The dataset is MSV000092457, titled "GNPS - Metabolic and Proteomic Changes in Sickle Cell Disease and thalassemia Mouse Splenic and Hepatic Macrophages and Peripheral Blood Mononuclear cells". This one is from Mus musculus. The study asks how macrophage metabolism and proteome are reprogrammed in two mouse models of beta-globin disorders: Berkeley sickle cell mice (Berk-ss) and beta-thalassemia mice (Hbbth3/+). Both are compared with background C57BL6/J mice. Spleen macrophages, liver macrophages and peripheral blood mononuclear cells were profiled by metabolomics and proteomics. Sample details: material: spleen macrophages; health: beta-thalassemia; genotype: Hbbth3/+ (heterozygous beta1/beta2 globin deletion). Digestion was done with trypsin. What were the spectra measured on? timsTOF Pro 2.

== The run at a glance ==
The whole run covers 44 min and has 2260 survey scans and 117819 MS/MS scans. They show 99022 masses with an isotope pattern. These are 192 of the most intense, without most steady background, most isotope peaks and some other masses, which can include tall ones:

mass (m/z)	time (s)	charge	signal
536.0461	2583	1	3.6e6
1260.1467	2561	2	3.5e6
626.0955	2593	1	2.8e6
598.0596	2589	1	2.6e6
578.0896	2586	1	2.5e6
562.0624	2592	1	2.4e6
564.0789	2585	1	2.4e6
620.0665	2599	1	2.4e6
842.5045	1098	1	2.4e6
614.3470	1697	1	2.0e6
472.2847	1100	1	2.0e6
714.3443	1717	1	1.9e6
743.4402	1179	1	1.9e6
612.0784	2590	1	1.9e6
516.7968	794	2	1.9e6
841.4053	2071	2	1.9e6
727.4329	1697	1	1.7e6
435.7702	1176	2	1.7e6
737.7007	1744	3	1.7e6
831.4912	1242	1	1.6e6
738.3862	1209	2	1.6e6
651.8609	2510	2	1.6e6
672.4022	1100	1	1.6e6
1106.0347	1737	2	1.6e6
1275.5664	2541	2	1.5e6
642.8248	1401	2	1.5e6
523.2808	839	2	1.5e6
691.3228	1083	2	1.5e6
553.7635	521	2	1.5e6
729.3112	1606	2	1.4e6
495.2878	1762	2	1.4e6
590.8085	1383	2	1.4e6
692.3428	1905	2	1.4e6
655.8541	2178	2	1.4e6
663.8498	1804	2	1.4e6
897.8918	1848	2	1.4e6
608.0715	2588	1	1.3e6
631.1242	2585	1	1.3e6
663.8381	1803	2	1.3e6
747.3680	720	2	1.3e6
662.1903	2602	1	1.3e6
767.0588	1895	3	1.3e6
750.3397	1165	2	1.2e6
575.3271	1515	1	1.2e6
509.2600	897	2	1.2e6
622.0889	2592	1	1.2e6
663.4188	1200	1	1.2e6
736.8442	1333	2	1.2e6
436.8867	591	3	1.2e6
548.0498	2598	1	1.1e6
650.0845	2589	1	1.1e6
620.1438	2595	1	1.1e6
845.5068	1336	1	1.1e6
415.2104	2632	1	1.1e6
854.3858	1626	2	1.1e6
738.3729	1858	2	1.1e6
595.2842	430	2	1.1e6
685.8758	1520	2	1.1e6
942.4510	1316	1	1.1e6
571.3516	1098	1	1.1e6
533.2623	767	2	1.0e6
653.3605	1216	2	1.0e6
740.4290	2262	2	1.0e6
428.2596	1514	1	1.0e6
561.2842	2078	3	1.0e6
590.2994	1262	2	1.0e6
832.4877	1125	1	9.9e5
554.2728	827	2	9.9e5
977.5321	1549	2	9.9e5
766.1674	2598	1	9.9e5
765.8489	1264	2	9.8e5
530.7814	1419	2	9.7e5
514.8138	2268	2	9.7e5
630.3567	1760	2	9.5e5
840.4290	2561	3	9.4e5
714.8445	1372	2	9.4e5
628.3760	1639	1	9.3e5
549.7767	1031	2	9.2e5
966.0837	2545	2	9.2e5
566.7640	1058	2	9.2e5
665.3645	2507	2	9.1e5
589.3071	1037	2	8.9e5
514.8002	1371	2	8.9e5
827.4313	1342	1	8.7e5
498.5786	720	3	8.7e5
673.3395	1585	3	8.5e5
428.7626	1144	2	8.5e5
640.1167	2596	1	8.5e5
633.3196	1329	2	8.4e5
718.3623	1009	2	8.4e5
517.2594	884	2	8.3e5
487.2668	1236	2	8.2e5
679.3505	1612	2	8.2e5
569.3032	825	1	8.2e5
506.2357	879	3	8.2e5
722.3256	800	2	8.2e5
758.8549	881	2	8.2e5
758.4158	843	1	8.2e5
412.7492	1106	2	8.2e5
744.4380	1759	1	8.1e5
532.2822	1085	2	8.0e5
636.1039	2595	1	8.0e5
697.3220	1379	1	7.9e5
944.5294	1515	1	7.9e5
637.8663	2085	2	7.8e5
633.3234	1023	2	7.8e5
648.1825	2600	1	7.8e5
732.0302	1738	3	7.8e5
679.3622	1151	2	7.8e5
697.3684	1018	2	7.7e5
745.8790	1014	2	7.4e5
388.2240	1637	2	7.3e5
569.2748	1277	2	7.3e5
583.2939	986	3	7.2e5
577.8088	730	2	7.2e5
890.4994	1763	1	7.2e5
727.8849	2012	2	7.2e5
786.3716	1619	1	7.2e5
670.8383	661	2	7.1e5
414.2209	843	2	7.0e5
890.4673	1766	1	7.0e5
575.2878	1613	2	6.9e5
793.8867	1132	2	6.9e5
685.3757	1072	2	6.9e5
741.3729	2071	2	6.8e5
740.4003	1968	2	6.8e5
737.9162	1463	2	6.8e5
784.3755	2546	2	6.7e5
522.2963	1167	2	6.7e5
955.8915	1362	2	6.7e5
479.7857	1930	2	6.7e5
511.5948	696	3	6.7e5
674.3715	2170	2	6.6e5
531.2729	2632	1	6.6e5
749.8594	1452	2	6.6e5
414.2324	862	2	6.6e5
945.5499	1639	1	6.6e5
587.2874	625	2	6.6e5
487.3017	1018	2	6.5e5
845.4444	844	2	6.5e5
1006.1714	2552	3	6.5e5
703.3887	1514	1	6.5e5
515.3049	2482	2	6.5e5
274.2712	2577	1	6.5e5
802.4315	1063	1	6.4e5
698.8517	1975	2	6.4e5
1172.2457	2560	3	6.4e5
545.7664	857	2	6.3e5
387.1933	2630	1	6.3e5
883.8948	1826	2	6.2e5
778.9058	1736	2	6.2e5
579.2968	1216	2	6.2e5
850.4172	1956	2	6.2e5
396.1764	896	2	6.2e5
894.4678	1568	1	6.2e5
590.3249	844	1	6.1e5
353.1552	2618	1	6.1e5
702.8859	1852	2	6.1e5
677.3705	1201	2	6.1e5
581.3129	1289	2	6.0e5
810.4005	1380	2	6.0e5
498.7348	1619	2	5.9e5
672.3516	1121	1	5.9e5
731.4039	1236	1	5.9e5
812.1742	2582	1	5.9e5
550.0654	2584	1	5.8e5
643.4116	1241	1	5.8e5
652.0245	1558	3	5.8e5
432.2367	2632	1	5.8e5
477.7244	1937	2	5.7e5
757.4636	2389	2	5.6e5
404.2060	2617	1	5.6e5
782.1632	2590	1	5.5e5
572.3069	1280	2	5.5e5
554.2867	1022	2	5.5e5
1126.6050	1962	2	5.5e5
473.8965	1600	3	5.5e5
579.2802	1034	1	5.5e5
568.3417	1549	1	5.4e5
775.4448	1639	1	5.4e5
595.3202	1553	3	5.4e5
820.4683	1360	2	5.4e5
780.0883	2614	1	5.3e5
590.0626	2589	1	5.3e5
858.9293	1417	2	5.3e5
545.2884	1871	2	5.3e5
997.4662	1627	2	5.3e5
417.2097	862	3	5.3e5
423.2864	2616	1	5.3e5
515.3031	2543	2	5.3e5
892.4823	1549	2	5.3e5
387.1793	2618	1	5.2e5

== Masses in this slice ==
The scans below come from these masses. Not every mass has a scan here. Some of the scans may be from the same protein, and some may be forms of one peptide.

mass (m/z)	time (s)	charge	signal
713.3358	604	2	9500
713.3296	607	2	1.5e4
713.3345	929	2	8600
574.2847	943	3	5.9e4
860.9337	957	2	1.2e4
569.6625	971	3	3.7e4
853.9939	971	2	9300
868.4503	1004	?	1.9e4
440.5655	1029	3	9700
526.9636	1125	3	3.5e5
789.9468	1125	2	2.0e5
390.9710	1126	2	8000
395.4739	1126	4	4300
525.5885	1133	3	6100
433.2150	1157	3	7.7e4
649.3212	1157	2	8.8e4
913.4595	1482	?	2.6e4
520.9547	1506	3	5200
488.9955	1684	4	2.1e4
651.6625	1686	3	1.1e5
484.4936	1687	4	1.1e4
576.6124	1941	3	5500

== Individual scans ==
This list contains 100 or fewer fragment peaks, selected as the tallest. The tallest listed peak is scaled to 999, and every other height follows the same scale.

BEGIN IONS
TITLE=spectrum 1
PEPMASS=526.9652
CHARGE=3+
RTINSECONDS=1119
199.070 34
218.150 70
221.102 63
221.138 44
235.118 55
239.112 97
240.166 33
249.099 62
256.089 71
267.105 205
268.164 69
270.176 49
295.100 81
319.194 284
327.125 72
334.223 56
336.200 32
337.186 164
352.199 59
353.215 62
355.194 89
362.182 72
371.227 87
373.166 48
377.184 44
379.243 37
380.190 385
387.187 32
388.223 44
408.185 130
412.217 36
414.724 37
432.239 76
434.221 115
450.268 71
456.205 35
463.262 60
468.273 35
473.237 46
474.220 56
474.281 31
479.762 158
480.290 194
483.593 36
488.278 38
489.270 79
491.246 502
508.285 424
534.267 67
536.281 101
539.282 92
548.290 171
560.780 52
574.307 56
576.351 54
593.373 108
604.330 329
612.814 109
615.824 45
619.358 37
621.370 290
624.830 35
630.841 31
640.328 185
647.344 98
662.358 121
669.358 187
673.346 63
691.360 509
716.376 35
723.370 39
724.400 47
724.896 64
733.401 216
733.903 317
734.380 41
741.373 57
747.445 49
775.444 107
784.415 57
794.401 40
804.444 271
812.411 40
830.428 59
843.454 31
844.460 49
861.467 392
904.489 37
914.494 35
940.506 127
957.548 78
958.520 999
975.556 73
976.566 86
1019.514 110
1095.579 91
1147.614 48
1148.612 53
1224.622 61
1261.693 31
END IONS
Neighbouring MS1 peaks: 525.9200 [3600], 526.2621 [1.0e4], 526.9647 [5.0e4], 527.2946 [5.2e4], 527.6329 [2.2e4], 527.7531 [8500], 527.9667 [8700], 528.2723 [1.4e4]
Assignment: IKIEHPGLSIGDTAK - 99%
Source protein: High mobility group protein B2 (Hmgb2, P30681)
Fragment annotation: y2 at 218.150; int(HP) at 235.118; int(EH-CO) at 239.112; int(EH-H2O) at 249.099; int(EH) at 267.105; int(PGL) at 268.164; y3 at 319.194; y7-H2O^2 at 337.186; int(KIE-H2O) at 353.215; int(PGLS) at 355.194; int(IEH-H2O) at 362.182; int(KIE) at 371.227; int(IEH) at 380.190; int(IGDT) at 387.187; b7^2 at 388.223; y4 at 434.221; y5-H2O at 473.237; y5-NH3 at 474.220; y10^2 at 479.762; b9^2 at 488.278; y14^3 at 489.270; y5 at 491.246; int(KIEH) at 508.285; y11-H2O^2 at 539.282; y11^2 at 548.290; a5 at 593.373; y6 at 604.330; y12^2 at 612.814; b5 at 621.370; b12^2 at 630.841; y13^2 at 669.358; y7-H2O at 673.346; y7 at 691.360; y14-H2O^2 at 724.400; y14-NH3^2 at 724.896; y14^2 at 733.401; y14^2 13C at 733.903; a7 at 747.445; b7 at 775.444; y8 at 804.444; y9-H2O at 843.454; y9 at 861.467; y10-H2O at 940.506; b9-H2O at 957.548; y10 at 958.520; b9 at 975.556; b9 13C at 976.566; y11 at 1095.579; y12 at 1224.622

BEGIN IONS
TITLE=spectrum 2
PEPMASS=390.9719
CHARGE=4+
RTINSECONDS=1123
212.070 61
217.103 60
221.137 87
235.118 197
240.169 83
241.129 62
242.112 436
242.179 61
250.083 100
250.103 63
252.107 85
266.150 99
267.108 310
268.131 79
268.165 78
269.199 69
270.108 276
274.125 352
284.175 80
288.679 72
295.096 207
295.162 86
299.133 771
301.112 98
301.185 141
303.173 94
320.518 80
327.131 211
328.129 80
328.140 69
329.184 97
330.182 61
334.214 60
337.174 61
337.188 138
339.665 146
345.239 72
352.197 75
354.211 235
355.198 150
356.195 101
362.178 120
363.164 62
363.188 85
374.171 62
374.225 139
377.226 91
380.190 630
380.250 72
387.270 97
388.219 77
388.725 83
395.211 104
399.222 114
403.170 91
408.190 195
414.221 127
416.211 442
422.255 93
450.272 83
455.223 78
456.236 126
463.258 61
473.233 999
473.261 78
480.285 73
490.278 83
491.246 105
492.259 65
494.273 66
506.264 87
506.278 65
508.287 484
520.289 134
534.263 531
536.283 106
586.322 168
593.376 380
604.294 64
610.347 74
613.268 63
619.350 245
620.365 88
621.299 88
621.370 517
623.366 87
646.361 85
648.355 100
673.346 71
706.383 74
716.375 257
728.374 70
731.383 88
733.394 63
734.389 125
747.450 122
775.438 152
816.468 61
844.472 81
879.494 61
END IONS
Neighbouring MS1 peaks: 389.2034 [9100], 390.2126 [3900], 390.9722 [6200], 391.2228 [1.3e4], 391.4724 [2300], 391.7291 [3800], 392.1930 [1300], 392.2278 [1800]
Compared with scan 1, this peptide measures about 18.02 Da lighter. Recurring here: that scan's b5, b7 and b7^2. Shifted by that mass: scan 1's y3 to 301.185, y4 to 416.211, y5 to 473.233, y6 to 586.322, y7 to 673.346.
Assignment: IKIEHPGLSIGDT(-18.01)AK - 75%; or IKIEHPGLSIGD(-18.01)TAK - 10%
The fragments leave the site open.
Source protein: High mobility group protein B2 (Hmgb2, P30681)
Fragment annotation for the leading candidate: y3 at 301.185; y7^2 at 337.174; b7^2 at 388.219; y4 at 416.211; y5-H2O at 455.223; y5 at 473.233; y6 at 586.322; a5 at 593.376; b5 at 621.370; y7 at 673.346; a7 at 747.450; b7 at 775.438

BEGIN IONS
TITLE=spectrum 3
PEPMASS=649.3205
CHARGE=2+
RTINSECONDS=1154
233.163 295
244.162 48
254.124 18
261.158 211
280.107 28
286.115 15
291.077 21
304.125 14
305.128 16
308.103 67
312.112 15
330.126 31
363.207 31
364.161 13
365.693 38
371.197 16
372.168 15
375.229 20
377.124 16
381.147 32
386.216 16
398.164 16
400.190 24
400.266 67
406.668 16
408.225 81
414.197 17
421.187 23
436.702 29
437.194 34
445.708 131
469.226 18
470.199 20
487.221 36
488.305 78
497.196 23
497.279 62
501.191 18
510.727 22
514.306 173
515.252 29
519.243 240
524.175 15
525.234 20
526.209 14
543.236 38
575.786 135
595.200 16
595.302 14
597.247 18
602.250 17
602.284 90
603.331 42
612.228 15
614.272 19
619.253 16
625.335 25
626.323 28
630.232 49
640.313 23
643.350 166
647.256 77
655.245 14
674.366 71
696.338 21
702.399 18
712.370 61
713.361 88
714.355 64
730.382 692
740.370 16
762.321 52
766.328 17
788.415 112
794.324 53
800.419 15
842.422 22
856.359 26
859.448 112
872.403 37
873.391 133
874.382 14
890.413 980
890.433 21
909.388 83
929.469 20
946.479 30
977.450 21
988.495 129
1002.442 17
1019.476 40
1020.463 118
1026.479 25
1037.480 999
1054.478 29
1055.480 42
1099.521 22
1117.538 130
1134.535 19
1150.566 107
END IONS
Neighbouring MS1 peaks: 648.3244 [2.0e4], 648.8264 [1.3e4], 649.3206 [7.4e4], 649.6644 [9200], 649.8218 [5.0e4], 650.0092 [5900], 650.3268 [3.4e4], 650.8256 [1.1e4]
Assignment: FLFC(+57.02)SENRPK - 99%
Source protein: High mobility group protein B2 (Hmgb2, P30681)
Fragment annotation: a2 at 233.163; y2 at 244.162; b2 at 261.158; int(FC(+57.02)) at 308.103; y6^2 at 365.693; int(ENR) at 400.190; y3 at 400.266; b3 at 408.225; int(LFC(+57.02)) at 421.187; y7-H2O^2 at 436.702; y7-NH3^2 at 437.194; y7^2 at 445.708; int(SENR) at 487.221; y4-NH3 at 497.279; y8-NH3^2 at 510.727; y4 at 514.306; y8^2 at 519.243; y9^2 at 575.786; y5-H2O at 625.335; y5-NH3 at 626.323; p-H2O^2 at 640.313; y5 at 643.350; y6-H2O at 712.370; y6-NH3 at 713.361; y6 at 730.382; b6-H2O at 766.328; y7-H2O at 872.403; y7-NH3 at 873.391; y7 at 890.413; y8-H2O at 1019.476; y8-NH3 at 1020.463; a8 at 1026.479; y8 at 1037.480; b8 at 1054.478; y9 at 1150.566

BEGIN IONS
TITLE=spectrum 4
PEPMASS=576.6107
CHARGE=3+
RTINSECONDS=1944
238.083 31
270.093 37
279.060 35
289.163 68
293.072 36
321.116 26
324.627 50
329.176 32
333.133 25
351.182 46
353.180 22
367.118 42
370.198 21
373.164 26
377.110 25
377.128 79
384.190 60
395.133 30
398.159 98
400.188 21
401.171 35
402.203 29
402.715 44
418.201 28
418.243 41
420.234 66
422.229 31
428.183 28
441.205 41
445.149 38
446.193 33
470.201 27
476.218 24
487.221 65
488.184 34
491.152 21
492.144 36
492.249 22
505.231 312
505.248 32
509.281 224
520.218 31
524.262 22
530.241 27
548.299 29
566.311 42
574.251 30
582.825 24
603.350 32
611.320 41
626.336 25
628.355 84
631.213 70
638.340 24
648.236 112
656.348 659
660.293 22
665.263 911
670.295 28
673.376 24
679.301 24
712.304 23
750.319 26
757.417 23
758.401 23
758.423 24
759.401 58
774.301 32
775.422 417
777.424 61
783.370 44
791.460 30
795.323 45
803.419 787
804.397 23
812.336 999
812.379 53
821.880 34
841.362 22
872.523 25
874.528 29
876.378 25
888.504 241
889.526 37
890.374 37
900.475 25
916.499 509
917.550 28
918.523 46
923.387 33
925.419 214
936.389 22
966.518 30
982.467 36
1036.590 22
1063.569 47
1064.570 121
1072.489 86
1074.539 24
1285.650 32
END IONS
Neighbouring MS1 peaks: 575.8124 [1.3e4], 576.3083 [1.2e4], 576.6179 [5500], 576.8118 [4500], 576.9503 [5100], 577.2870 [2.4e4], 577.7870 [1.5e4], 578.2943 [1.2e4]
Assignment: RPPSAFFLFC(+57.02)SENR - 99%
Source protein: High mobility group protein B2 (Hmgb2, P30681)
Fragment annotation: y2 at 289.163; y5-NH3^2 at 324.627; y5^2 at 333.133; int(PPSA) at 353.180; int(C(+57.02)SE) at 377.110; y6-NH3^2 at 398.159; y3-H2O at 400.188; y3-NH3 at 401.171; y3 at 418.201; b4-H2O at 420.234; y4-H2O at 487.221; int(C(+57.02)SEN) at 491.152; b5-NH3 at 492.249; y4 at 505.231; b5 at 509.281; a6 at 628.355; b6-H2O at 638.340; y5-NH3 at 648.236; b6 at 656.348; y5 at 665.263; a7 at 775.422; y6-NH3 at 795.323; b7 at 803.419; y6 at 812.336; a8 at 888.504; b8 at 916.499; y7 at 925.419; b9 at 1063.569; y8 at 1072.489

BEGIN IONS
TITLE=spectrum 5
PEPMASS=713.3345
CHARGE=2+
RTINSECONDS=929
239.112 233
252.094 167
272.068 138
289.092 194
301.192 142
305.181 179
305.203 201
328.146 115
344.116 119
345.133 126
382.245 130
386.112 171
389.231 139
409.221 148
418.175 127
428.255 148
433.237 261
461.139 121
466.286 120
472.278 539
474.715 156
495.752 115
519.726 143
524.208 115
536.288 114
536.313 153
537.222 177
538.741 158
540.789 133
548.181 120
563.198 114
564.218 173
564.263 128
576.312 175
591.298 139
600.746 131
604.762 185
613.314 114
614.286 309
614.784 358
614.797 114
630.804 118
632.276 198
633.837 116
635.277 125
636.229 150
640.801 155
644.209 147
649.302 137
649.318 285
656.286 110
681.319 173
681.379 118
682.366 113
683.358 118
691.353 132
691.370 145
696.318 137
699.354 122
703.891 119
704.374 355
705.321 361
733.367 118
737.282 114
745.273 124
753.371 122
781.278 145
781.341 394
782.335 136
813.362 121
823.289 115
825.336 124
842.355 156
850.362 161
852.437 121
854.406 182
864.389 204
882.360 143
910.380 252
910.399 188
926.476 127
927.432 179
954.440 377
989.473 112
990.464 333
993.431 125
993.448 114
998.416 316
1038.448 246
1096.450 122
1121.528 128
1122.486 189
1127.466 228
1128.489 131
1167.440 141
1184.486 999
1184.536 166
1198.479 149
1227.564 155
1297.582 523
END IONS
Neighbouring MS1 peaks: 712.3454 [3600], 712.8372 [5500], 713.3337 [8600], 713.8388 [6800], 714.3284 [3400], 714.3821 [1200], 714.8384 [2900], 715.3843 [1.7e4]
Assignment: KLGEM(+31.99)WSEQSAK - 50%; or KLGEMW(+31.99)SEQSAK - 40%
The fragments leave the site open.
Source protein: High mobility group protein B2 (Hmgb2, P30681)
Fragment annotation for the leading candidate: y3 at 305.181; b4 at 428.255; y4 at 433.237; b10^2 at 604.762; y6-NH3 at 632.276; y11^2 at 649.302; y6 at 649.318; b7 at 864.389; b8 at 993.431; y8 at 998.416; y9 at 1127.466; y10-NH3 at 1167.440; y10 at 1184.486; y11 at 1297.582

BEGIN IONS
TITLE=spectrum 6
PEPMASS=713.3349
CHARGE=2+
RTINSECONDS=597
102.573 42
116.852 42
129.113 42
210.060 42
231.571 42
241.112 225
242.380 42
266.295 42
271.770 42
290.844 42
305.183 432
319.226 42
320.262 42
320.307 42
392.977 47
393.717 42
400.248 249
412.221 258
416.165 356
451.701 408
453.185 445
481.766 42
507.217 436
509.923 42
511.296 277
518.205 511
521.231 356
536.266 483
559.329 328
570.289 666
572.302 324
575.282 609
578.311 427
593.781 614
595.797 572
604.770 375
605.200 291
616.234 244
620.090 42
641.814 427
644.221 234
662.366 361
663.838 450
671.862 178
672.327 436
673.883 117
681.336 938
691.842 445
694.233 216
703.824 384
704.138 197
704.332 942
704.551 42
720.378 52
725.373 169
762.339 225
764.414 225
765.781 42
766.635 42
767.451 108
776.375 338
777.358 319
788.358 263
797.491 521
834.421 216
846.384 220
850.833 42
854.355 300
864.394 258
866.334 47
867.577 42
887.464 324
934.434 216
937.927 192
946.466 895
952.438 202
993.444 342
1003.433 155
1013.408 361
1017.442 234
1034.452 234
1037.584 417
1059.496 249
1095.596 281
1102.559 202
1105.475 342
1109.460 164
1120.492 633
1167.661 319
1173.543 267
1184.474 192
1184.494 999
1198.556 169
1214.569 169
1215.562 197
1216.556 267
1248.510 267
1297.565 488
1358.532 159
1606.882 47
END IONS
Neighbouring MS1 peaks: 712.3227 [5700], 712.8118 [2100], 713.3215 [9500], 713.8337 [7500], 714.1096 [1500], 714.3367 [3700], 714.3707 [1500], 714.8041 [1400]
Assignment: KLGEM(+15.99)W(+15.99)SEQSAK - 90%
Source protein: High mobility group protein B2 (Hmgb2, P30681)
Fragment annotation: y3 at 305.183; b5 at 575.282; b10^2 at 604.770; p-CH4SO^2 at 681.336; p-H2O^2 at 704.332; b6 at 777.358; b7-H2O at 846.384; b7 at 864.394; y8-CH4SO at 934.434; b8 at 993.444; y9-H2O at 1109.460; y10-CH4SO at 1120.492; y10 at 1184.494; b11-CH4SO at 1215.562; b11-CH4SO 13C at 1216.556; y11 at 1297.565

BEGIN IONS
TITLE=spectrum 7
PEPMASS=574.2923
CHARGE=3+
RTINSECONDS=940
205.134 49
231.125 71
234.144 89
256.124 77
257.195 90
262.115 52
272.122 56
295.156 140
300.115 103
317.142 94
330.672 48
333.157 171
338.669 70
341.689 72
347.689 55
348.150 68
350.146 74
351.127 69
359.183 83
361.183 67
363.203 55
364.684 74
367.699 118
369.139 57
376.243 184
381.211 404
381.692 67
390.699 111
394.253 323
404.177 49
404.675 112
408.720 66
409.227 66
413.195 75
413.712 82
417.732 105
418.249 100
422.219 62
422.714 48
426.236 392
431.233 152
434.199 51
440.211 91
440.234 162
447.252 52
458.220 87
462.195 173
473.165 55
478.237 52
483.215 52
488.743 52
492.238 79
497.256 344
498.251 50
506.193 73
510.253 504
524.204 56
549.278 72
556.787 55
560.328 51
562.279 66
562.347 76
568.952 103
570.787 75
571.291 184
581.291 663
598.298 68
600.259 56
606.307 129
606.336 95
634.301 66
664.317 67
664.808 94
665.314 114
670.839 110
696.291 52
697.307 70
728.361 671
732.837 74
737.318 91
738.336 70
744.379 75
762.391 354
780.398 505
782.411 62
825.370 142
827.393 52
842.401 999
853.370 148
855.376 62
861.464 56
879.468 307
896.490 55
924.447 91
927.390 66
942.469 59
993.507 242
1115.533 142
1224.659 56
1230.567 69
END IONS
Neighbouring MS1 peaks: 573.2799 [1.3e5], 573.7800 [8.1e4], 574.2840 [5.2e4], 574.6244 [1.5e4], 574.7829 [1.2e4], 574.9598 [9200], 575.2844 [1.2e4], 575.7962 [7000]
Assignment: KKHPDSSVNFAEFSK - 99%
Source protein: High mobility group protein B2 (Hmgb2, P30681)
Fragment annotation: y2 at 234.144; b2 at 257.195; int(NF) at 262.115; b5-NH3^2 at 295.156; int(PDS) at 300.115; int(NFA) at 333.157; b6-NH3^2 at 338.669; int(HPD) at 350.146; int(VNF) at 361.183; y3-H2O at 363.203; y6^2 at 364.684; b3-H2O at 376.243; y3 at 381.211; b7-H2O^2 at 381.692; b7^2 at 390.699; b3 at 394.253; y7-NH3^2 at 413.195; b8-H2O^2 at 431.233; b8^2 at 440.234; int(NFAE) at 462.195; int(KHPD) at 478.237; b9-NH3^2 at 488.743; y4-H2O at 492.238; b9^2 at 497.256; y4 at 510.253; b10-NH3^2 at 562.279; b10^2 at 570.787; y5 at 581.291; int(PDSSVN) at 600.259; b11^2 at 606.307; b5 at 606.336; y12^2 at 664.317; b12^2 at 670.839; y6 at 728.361; y13^2 at 732.837; b13^2 at 744.379; b7-H2O at 762.391; b7 at 780.398; y7-NH3 at 825.370; y7 at 842.401; b8-H2O at 861.464; b8 at 879.468; y8-NH3 at 924.447; b9 at 993.507; y10 at 1115.533; y11 at 1230.567

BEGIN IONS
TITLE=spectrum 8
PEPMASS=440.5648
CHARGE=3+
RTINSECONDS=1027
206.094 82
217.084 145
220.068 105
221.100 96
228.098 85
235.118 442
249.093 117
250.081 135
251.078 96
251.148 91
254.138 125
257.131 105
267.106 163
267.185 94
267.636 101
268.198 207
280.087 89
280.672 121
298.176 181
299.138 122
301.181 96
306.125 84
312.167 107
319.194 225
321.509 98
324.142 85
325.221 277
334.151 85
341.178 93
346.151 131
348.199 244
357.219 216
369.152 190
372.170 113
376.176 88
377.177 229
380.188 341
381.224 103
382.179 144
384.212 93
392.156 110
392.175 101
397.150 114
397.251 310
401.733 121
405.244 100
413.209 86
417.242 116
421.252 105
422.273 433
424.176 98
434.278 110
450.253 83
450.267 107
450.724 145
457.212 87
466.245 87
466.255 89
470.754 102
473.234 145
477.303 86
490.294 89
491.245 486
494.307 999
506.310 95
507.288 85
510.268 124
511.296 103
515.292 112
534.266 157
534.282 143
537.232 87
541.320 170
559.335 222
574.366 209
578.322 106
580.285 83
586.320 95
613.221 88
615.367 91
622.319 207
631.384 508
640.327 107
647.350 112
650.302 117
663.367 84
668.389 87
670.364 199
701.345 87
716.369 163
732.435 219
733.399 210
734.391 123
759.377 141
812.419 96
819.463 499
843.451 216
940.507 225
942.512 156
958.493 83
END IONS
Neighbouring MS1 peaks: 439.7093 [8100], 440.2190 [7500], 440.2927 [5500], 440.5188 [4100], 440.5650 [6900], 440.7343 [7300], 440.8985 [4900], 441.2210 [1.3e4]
Assignment: IEHPGLS(-18.01)IGDTAK - 15%; or IEHPGLSIGD(-18.01)TAK - 10%
The fragments leave the site open.
Source protein: High mobility group protein B2 (Hmgb2, P30681), if the peptide is right
Fragment annotation for the leading candidate: b5^2 at 267.636; y3-H2O at 301.181; y3 at 319.194; b3 at 380.188; y10^2 at 470.754; y5-H2O at 473.234; y5 at 491.245; b5 at 534.266; y6-H2O at 586.320; b6 at 647.350; b7 at 716.369; y9 at 843.451; y10 at 940.507

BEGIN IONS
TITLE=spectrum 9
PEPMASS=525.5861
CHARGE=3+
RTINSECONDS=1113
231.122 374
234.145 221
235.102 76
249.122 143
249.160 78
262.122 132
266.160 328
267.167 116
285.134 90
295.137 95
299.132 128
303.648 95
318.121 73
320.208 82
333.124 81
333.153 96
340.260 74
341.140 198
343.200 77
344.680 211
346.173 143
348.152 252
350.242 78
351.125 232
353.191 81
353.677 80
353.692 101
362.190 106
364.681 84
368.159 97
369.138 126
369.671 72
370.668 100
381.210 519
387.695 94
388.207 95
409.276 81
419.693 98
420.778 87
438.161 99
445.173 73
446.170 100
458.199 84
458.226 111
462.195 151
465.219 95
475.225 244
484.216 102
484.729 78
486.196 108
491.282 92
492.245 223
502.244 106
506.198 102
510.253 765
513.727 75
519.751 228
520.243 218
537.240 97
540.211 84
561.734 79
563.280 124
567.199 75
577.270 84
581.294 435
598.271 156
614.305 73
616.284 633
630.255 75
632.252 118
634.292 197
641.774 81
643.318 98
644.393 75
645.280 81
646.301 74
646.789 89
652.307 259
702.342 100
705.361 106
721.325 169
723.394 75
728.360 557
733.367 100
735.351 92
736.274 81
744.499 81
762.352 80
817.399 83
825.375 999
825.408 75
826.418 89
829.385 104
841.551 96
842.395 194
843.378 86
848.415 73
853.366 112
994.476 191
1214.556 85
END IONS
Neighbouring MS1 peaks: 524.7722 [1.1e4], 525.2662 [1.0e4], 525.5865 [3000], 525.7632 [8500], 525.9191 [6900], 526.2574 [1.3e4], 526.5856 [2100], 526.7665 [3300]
Assignment: KHPD(-18.01)SSVNFAEFSK - 35%; or KHPDSS(-18.01)VNFAEFSK - 20%; or KHPDS(-18.01)SVNFAEFSK - 20%
The fragments leave the site open.
Source protein: High mobility group protein B2 (Hmgb2, P30681), if the peptide is right
Fragment annotation for the leading candidate: y2 at 234.145; b2 at 266.160; int(NFA) at 333.153; int(FAE) at 348.152; y6^2 at 364.681; int(PD(-18.01)SS) at 369.138; y3 at 381.210; int(NFAE) at 462.195; y4-H2O at 492.245; y4 at 510.253; y5-H2O at 563.280; y5 at 581.294; y11-NH3^2 at 598.271; b6-H2O at 616.284; b6 at 634.292; y12-H2O^2 at 646.301; y12-NH3^2 at 646.789; a7 at 705.361; y6 at 728.360; b7 at 733.367; y7-NH3 at 825.375; b8-H2O at 829.385; y7 at 842.395; b9 at 994.476

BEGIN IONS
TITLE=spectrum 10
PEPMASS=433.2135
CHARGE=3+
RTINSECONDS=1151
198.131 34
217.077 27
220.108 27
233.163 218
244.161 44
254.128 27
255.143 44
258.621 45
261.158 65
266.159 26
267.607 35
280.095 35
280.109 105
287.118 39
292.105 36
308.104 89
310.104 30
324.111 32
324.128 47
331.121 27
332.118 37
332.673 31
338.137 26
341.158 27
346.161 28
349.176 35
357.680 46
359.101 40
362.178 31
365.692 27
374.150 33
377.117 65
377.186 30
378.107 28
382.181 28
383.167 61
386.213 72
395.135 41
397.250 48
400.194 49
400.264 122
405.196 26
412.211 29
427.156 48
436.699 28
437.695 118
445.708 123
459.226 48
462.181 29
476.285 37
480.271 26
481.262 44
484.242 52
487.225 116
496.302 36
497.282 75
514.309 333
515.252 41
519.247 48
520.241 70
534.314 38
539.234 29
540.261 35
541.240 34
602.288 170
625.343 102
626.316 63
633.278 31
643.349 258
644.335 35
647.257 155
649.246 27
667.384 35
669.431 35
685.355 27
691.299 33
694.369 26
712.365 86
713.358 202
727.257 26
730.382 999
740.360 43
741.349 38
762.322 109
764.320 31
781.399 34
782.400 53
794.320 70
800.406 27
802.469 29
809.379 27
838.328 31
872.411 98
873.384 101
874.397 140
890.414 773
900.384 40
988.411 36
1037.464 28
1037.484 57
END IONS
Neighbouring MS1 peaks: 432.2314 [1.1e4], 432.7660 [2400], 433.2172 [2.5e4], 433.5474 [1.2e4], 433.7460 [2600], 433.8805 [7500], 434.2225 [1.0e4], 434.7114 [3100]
The same neutral mass as scan 3, in a different charge state and at about the same time. The peaks in common include that scan's y4, y5, y6, y6^2, y7, y7^2, y8 and y8^2.
Assignment: FLFC(+57.02)SENRPK - 99%
Source protein: High mobility group protein B2 (Hmgb2, P30681)
Fragment annotation: a2 at 233.163; b2 at 261.158; int(FC(+57.02)-CO) at 280.109; int(FC(+57.02)) at 308.104; int(SEN) at 331.121; y6^2 at 365.692; int(ENR-H2O) at 382.181; int(FC(+57.02)S) at 395.135; int(ENR) at 400.194; y3 at 400.264; y7-H2O^2 at 436.699; y7^2 at 445.708; int(SENR) at 487.225; y4-NH3 at 497.282; y4 at 514.309; y8^2 at 519.247; y5-H2O at 625.343; y5-NH3 at 626.316; y5 at 643.349; y6-H2O at 712.365; y6-NH3 at 713.358; y6 at 730.382; y7-H2O at 872.411; y7-NH3 at 873.384; y7 at 890.414; b8-NH3 at 1037.464; y8 at 1037.484

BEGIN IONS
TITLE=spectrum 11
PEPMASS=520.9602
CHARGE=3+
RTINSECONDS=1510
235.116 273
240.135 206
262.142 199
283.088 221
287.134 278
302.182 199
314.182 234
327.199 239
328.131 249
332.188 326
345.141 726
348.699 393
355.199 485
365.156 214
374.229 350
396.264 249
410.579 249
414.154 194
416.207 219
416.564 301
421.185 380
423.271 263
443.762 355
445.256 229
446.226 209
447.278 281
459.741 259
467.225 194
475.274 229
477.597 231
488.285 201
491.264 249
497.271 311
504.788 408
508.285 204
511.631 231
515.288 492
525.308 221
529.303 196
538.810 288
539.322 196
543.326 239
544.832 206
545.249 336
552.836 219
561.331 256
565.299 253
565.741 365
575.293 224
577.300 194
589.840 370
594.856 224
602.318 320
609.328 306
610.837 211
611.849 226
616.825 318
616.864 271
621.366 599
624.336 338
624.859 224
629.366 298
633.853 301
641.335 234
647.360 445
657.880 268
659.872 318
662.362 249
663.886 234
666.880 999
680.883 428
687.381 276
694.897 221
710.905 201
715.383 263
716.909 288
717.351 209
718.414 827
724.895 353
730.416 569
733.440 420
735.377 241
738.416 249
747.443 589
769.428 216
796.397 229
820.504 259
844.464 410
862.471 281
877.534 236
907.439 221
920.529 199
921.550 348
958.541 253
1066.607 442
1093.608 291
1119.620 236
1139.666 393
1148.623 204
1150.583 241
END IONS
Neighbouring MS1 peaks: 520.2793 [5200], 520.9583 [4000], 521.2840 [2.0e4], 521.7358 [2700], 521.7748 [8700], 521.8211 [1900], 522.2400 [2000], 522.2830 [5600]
Assignment: unidentified

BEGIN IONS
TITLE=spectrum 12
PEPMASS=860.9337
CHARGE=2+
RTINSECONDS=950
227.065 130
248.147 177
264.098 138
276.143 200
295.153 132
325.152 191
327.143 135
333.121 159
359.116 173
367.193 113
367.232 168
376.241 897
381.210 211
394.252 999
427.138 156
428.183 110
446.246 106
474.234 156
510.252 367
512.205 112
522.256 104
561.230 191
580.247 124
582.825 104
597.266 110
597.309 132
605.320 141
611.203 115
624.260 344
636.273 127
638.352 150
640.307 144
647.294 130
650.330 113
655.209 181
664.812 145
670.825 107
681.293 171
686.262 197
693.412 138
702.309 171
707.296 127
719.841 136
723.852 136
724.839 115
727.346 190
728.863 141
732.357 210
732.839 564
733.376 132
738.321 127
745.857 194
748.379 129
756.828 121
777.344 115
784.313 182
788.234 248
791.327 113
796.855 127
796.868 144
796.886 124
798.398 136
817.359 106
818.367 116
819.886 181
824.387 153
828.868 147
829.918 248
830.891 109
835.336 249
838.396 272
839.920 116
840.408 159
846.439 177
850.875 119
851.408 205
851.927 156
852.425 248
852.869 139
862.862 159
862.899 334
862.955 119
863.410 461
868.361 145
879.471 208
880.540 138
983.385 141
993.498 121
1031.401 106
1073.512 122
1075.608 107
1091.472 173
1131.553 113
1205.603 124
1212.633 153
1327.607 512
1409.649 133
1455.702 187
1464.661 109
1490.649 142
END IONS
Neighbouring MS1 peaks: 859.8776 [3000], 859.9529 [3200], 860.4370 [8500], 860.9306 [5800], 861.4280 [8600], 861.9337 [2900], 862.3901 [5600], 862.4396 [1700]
The same neutral mass as scan 7, at another charge and at about the same time. The peaks in common include scan 7's b3, b8, b9, b12^2, y3, y4 and y13^2.
Assignment: KKHPDSSVNFAEFSK - 98%
Source protein: High mobility group protein B2 (Hmgb2, P30681)
Fragment annotation: b3-H2O at 376.241; y3 at 381.210; b3 at 394.252; y4 at 510.252; b11-H2O^2 at 597.309; b12^2 at 670.825; y13^2 at 732.839; y14^2 at 796.886; y7-H2O at 824.387; p-H2O^2 at 851.927; p-NH3^2 at 852.425; b8 at 879.471; b9 at 993.498; y12 at 1327.607; y13 at 1464.661

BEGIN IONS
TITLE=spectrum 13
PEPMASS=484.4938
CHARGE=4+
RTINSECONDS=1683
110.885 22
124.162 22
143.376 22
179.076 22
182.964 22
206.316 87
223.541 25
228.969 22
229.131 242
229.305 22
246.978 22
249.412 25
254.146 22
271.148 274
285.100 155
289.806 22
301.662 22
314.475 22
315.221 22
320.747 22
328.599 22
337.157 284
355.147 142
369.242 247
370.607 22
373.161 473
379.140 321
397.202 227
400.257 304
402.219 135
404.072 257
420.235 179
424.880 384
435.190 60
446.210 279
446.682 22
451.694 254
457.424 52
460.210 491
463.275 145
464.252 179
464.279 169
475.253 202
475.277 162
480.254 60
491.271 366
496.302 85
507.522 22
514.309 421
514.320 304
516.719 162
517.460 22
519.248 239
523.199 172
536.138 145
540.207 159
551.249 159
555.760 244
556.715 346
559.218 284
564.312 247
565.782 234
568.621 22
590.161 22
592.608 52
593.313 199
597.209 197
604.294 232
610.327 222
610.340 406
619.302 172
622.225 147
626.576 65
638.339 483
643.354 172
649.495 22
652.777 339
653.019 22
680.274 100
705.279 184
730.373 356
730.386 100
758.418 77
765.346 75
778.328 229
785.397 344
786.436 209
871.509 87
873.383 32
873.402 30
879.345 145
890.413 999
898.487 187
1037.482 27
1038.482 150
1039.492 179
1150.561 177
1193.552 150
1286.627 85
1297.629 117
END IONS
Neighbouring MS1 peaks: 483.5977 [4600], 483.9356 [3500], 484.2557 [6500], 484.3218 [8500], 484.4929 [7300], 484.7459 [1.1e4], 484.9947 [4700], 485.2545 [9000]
Relative to scan 3, this peptide measures about 637.32 Da heavier. Shared peaks include that scan's y4, y5, y6, y7, y8, y8^2 and y9. Shifted by that mass: that scan's b2 to 898.487 (b8 here).
Assignment: RPPS(-18.01)AFFLFC(+57.02)SENRPK - 85%
Source protein: High mobility group protein B2 (Hmgb2, P30681)
Fragment annotation: b4-H2O at 402.219; b4 at 420.235; a5 at 463.275; b5 at 491.271; y4 at 514.309; y8^2 at 519.248; a6 at 610.340; b6 at 638.339; y5 at 643.354; y6 at 730.386; b7 at 785.397; y7-NH3 at 873.383; y7 at 890.413; b8 at 898.487; y8 at 1037.482; y9 at 1150.561; y10 at 1297.629

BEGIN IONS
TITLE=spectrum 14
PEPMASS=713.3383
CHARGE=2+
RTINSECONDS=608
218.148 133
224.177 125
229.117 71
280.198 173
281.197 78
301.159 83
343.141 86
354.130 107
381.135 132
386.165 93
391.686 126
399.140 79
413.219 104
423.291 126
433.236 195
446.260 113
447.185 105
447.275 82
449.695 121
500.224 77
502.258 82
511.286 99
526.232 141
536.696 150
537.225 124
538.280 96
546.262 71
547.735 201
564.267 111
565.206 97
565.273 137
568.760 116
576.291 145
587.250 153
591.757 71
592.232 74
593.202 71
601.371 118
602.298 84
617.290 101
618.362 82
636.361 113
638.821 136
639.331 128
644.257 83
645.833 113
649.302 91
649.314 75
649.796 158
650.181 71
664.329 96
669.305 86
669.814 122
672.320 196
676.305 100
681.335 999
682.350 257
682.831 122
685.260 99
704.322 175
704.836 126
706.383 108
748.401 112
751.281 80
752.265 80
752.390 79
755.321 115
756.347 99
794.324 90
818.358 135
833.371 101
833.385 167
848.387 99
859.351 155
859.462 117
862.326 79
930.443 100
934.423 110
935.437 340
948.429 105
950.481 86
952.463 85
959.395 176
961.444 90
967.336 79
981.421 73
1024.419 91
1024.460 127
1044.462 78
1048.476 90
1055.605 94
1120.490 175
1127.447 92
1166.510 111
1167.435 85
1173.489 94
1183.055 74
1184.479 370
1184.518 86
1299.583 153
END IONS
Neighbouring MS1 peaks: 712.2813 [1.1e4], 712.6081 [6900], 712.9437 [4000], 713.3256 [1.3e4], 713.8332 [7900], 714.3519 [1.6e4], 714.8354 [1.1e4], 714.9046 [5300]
Assignment: KLGEM(+15.99)W(+15.99)SEQSAK - 40%
Source protein: High mobility group protein B2 (Hmgb2, P30681), if the peptide is right
Fragment annotation: y2 at 218.148; b2-H2O at 224.177; b3-H2O at 281.197; y4 at 433.236; b5-CH4SO at 511.286; y6 at 649.314; p-CH4SO^2 at 681.335; p-H2O^2 at 704.322; p-NH3^2 at 704.836; y7-H2O at 833.385; y8-CH4SO at 934.423; y9 at 1127.447; y10-NH3 at 1167.435; y10 at 1184.479

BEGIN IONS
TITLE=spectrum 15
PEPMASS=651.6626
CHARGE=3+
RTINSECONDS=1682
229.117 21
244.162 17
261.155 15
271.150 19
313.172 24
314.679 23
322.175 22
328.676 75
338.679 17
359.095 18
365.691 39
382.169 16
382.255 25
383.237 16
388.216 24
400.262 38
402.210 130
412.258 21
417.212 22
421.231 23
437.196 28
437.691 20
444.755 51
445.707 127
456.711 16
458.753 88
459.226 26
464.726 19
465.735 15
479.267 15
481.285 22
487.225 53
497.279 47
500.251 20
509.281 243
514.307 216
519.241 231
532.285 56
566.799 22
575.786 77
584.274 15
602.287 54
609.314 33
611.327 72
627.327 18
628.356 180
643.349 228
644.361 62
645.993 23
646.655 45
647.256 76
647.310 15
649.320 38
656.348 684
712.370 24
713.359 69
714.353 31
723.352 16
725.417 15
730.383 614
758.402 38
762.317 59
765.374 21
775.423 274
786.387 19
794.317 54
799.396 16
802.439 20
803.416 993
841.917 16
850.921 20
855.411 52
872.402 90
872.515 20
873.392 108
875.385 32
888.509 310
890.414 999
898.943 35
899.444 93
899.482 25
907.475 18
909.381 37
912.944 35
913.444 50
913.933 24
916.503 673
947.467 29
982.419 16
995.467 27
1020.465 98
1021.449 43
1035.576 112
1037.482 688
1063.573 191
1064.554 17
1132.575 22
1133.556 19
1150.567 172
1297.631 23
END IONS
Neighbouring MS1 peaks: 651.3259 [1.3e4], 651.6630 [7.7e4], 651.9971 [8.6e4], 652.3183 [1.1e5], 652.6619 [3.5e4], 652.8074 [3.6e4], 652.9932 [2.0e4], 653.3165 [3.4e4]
Against scan 13, the neutral mass is about 18.02 Da heavier. Recurring here: scan 13's y4, y5, y6, y7, y8, y8^2, y9 and y10. Moved by the same mass: scan 13's b5 to 509.281, b6 to 656.348, b7 to 803.416, b8 to 916.503.
Assignment: RPPSAFFLFC(+57.02)SENRPK - 99%
Source protein: High mobility group protein B2 (Hmgb2, P30681)
Fragment annotation: y2 at 244.162; int(NR) at 271.150; y5-H2O^2 at 313.172; y5^2 at 322.175; b6^2 at 328.676; y6^2 at 365.691; y3-H2O at 382.255; y3-NH3 at 383.237; y3 at 400.262; b7^2 at 402.210; y7-NH3^2 at 437.196; y7^2 at 445.707; b8^2 at 458.753; a5 at 481.285; int(SENR) at 487.225; y4-NH3 at 497.279; int(PPSAF) at 500.251; b5 at 509.281; y4 at 514.307; y8^2 at 519.241; b9^2 at 532.285; y9^2 at 575.786; a6 at 628.356; y5 at 643.349; p-NH3^3 at 645.993; b11-NH3^2 at 647.310; y10^2 at 649.320; b6 at 656.348; y6-H2O at 712.370; y6-NH3 at 713.359; y11-NH3^2 at 714.353; y6 at 730.383; a7 at 775.423; b7-NH3 at 786.387; b7 at 803.416; y14-NH3^2 at 841.917; b14^2 at 855.411; y7-H2O at 872.402; y7-NH3 at 873.392; a8 at 888.509; y7 at 890.414; y15^2 at 898.943; b8-NH3 at 899.482; b8 at 916.503; y8-NH3 at 1020.465; a9 at 1035.576; y8 at 1037.482; b9 at 1063.573; y9-H2O at 1132.575; y9-NH3 at 1133.556; y9 at 1150.567; y10 at 1297.631

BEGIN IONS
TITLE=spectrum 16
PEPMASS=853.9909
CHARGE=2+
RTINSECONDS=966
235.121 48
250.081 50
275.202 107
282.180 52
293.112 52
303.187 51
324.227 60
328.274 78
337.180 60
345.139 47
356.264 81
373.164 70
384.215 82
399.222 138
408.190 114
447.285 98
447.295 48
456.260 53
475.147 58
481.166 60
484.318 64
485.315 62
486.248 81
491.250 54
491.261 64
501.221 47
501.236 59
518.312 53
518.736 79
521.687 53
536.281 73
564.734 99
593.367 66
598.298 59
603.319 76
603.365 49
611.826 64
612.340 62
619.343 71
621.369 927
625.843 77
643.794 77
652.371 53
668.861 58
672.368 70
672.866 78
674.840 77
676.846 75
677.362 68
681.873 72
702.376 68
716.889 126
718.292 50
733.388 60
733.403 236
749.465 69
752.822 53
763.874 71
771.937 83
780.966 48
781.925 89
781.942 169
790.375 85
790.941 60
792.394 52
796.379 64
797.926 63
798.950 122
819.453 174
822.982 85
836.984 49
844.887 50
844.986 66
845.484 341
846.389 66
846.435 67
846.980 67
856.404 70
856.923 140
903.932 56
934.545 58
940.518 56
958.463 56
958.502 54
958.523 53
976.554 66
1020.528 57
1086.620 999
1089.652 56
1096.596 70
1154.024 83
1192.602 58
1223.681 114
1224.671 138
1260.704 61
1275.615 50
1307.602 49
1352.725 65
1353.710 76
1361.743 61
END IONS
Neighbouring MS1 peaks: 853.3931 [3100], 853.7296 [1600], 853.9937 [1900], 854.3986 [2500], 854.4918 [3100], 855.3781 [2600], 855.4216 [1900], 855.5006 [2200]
Compared with scan 1, this peptide measures about 128.09 Da heavier. Shared peaks include scan 1's b5. Moved by the same mass: that scan's y3 to 447.295 (y4 here), y5 to 619.343 (y6 here), y7 to 819.453 (y8 here), y10 to 1086.620 (y11 here), y11 to 1223.681 (y12 here).
Assignment: IKIEHPGLSIGDTAKK - 99%
Source protein: High mobility group protein B2 (Hmgb2, P30681)
Fragment annotation: int(HP) at 235.121; int(GDTA) at 345.139; y4 at 447.295; b4 at 484.318; b5-H2O at 603.365; y12^2 at 612.340; y6 at 619.343; b5 at 621.369; b13-H2O^2 at 672.368; b13-NH3^2 at 672.866; b14^2 at 716.889; y14^2 at 733.403; b15-H2O^2 at 771.937; y8 at 819.453; p-H2O^2 at 844.986; p-NH3^2 at 845.484; b9-NH3 at 958.523; y11 at 1086.620; y12 at 1223.681; b12 at 1260.704; y13 at 1352.725; b13 at 1361.743

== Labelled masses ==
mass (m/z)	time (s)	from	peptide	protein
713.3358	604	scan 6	KLGEM(+15.99)W(+15.99)SEQSAK	Hmgb2
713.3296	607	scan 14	KLGEM(+15.99)W(+15.99)SEQSAK (only a guess)	Hmgb2, if the peptide is right
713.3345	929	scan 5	KLGEM(+31.99)WSEQSAK (site uncertain)	Hmgb2
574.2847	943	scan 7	KKHPDSSVNFAEFSK	Hmgb2
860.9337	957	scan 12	KKHPDSSVNFAEFSK	Hmgb2
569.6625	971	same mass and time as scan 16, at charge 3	IKIEHPGLSIGDTAKK	Hmgb2
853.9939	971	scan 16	IKIEHPGLSIGDTAKK	Hmgb2
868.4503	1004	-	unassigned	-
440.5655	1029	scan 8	IEHPGLS(-18.01)IGDTAK (only a guess)	Hmgb2, if the peptide is right
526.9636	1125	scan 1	IKIEHPGLSIGDTAK	Hmgb2
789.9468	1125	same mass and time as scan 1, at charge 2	IKIEHPGLSIGDTAK	Hmgb2
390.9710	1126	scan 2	IKIEHPGLSIGDT(-18.01)AK (site uncertain)	Hmgb2
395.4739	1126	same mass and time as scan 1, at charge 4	IKIEHPGLSIGDTAK	Hmgb2
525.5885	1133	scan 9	KHPD(-18.01)SSVNFAEFSK (only a guess)	Hmgb2, if the peptide is right
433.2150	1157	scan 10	FLFC(+57.02)SENRPK	Hmgb2
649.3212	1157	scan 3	FLFC(+57.02)SENRPK	Hmgb2
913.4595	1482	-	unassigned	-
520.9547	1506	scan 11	unassigned	-
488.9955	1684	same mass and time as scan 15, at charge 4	RPPSAFFLFC(+57.02)SENRPK	Hmgb2
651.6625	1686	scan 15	RPPSAFFLFC(+57.02)SENRPK	Hmgb2
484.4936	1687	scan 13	RPPS(-18.01)AFFLFC(+57.02)SENRPK	Hmgb2
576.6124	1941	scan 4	RPPSAFFLFC(+57.02)SENR	Hmgb2

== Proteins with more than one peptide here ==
- Scans 1, 2, 3, 4, 5, 6, 7, 10, 12, 13, 15 and 16: 7 peptides of High mobility group protein B2 (Hmgb2, P30681). These scans cover residues 29-43 and 97-139 of its 210 residues. Scans 8, 9 and 14 may belong here too.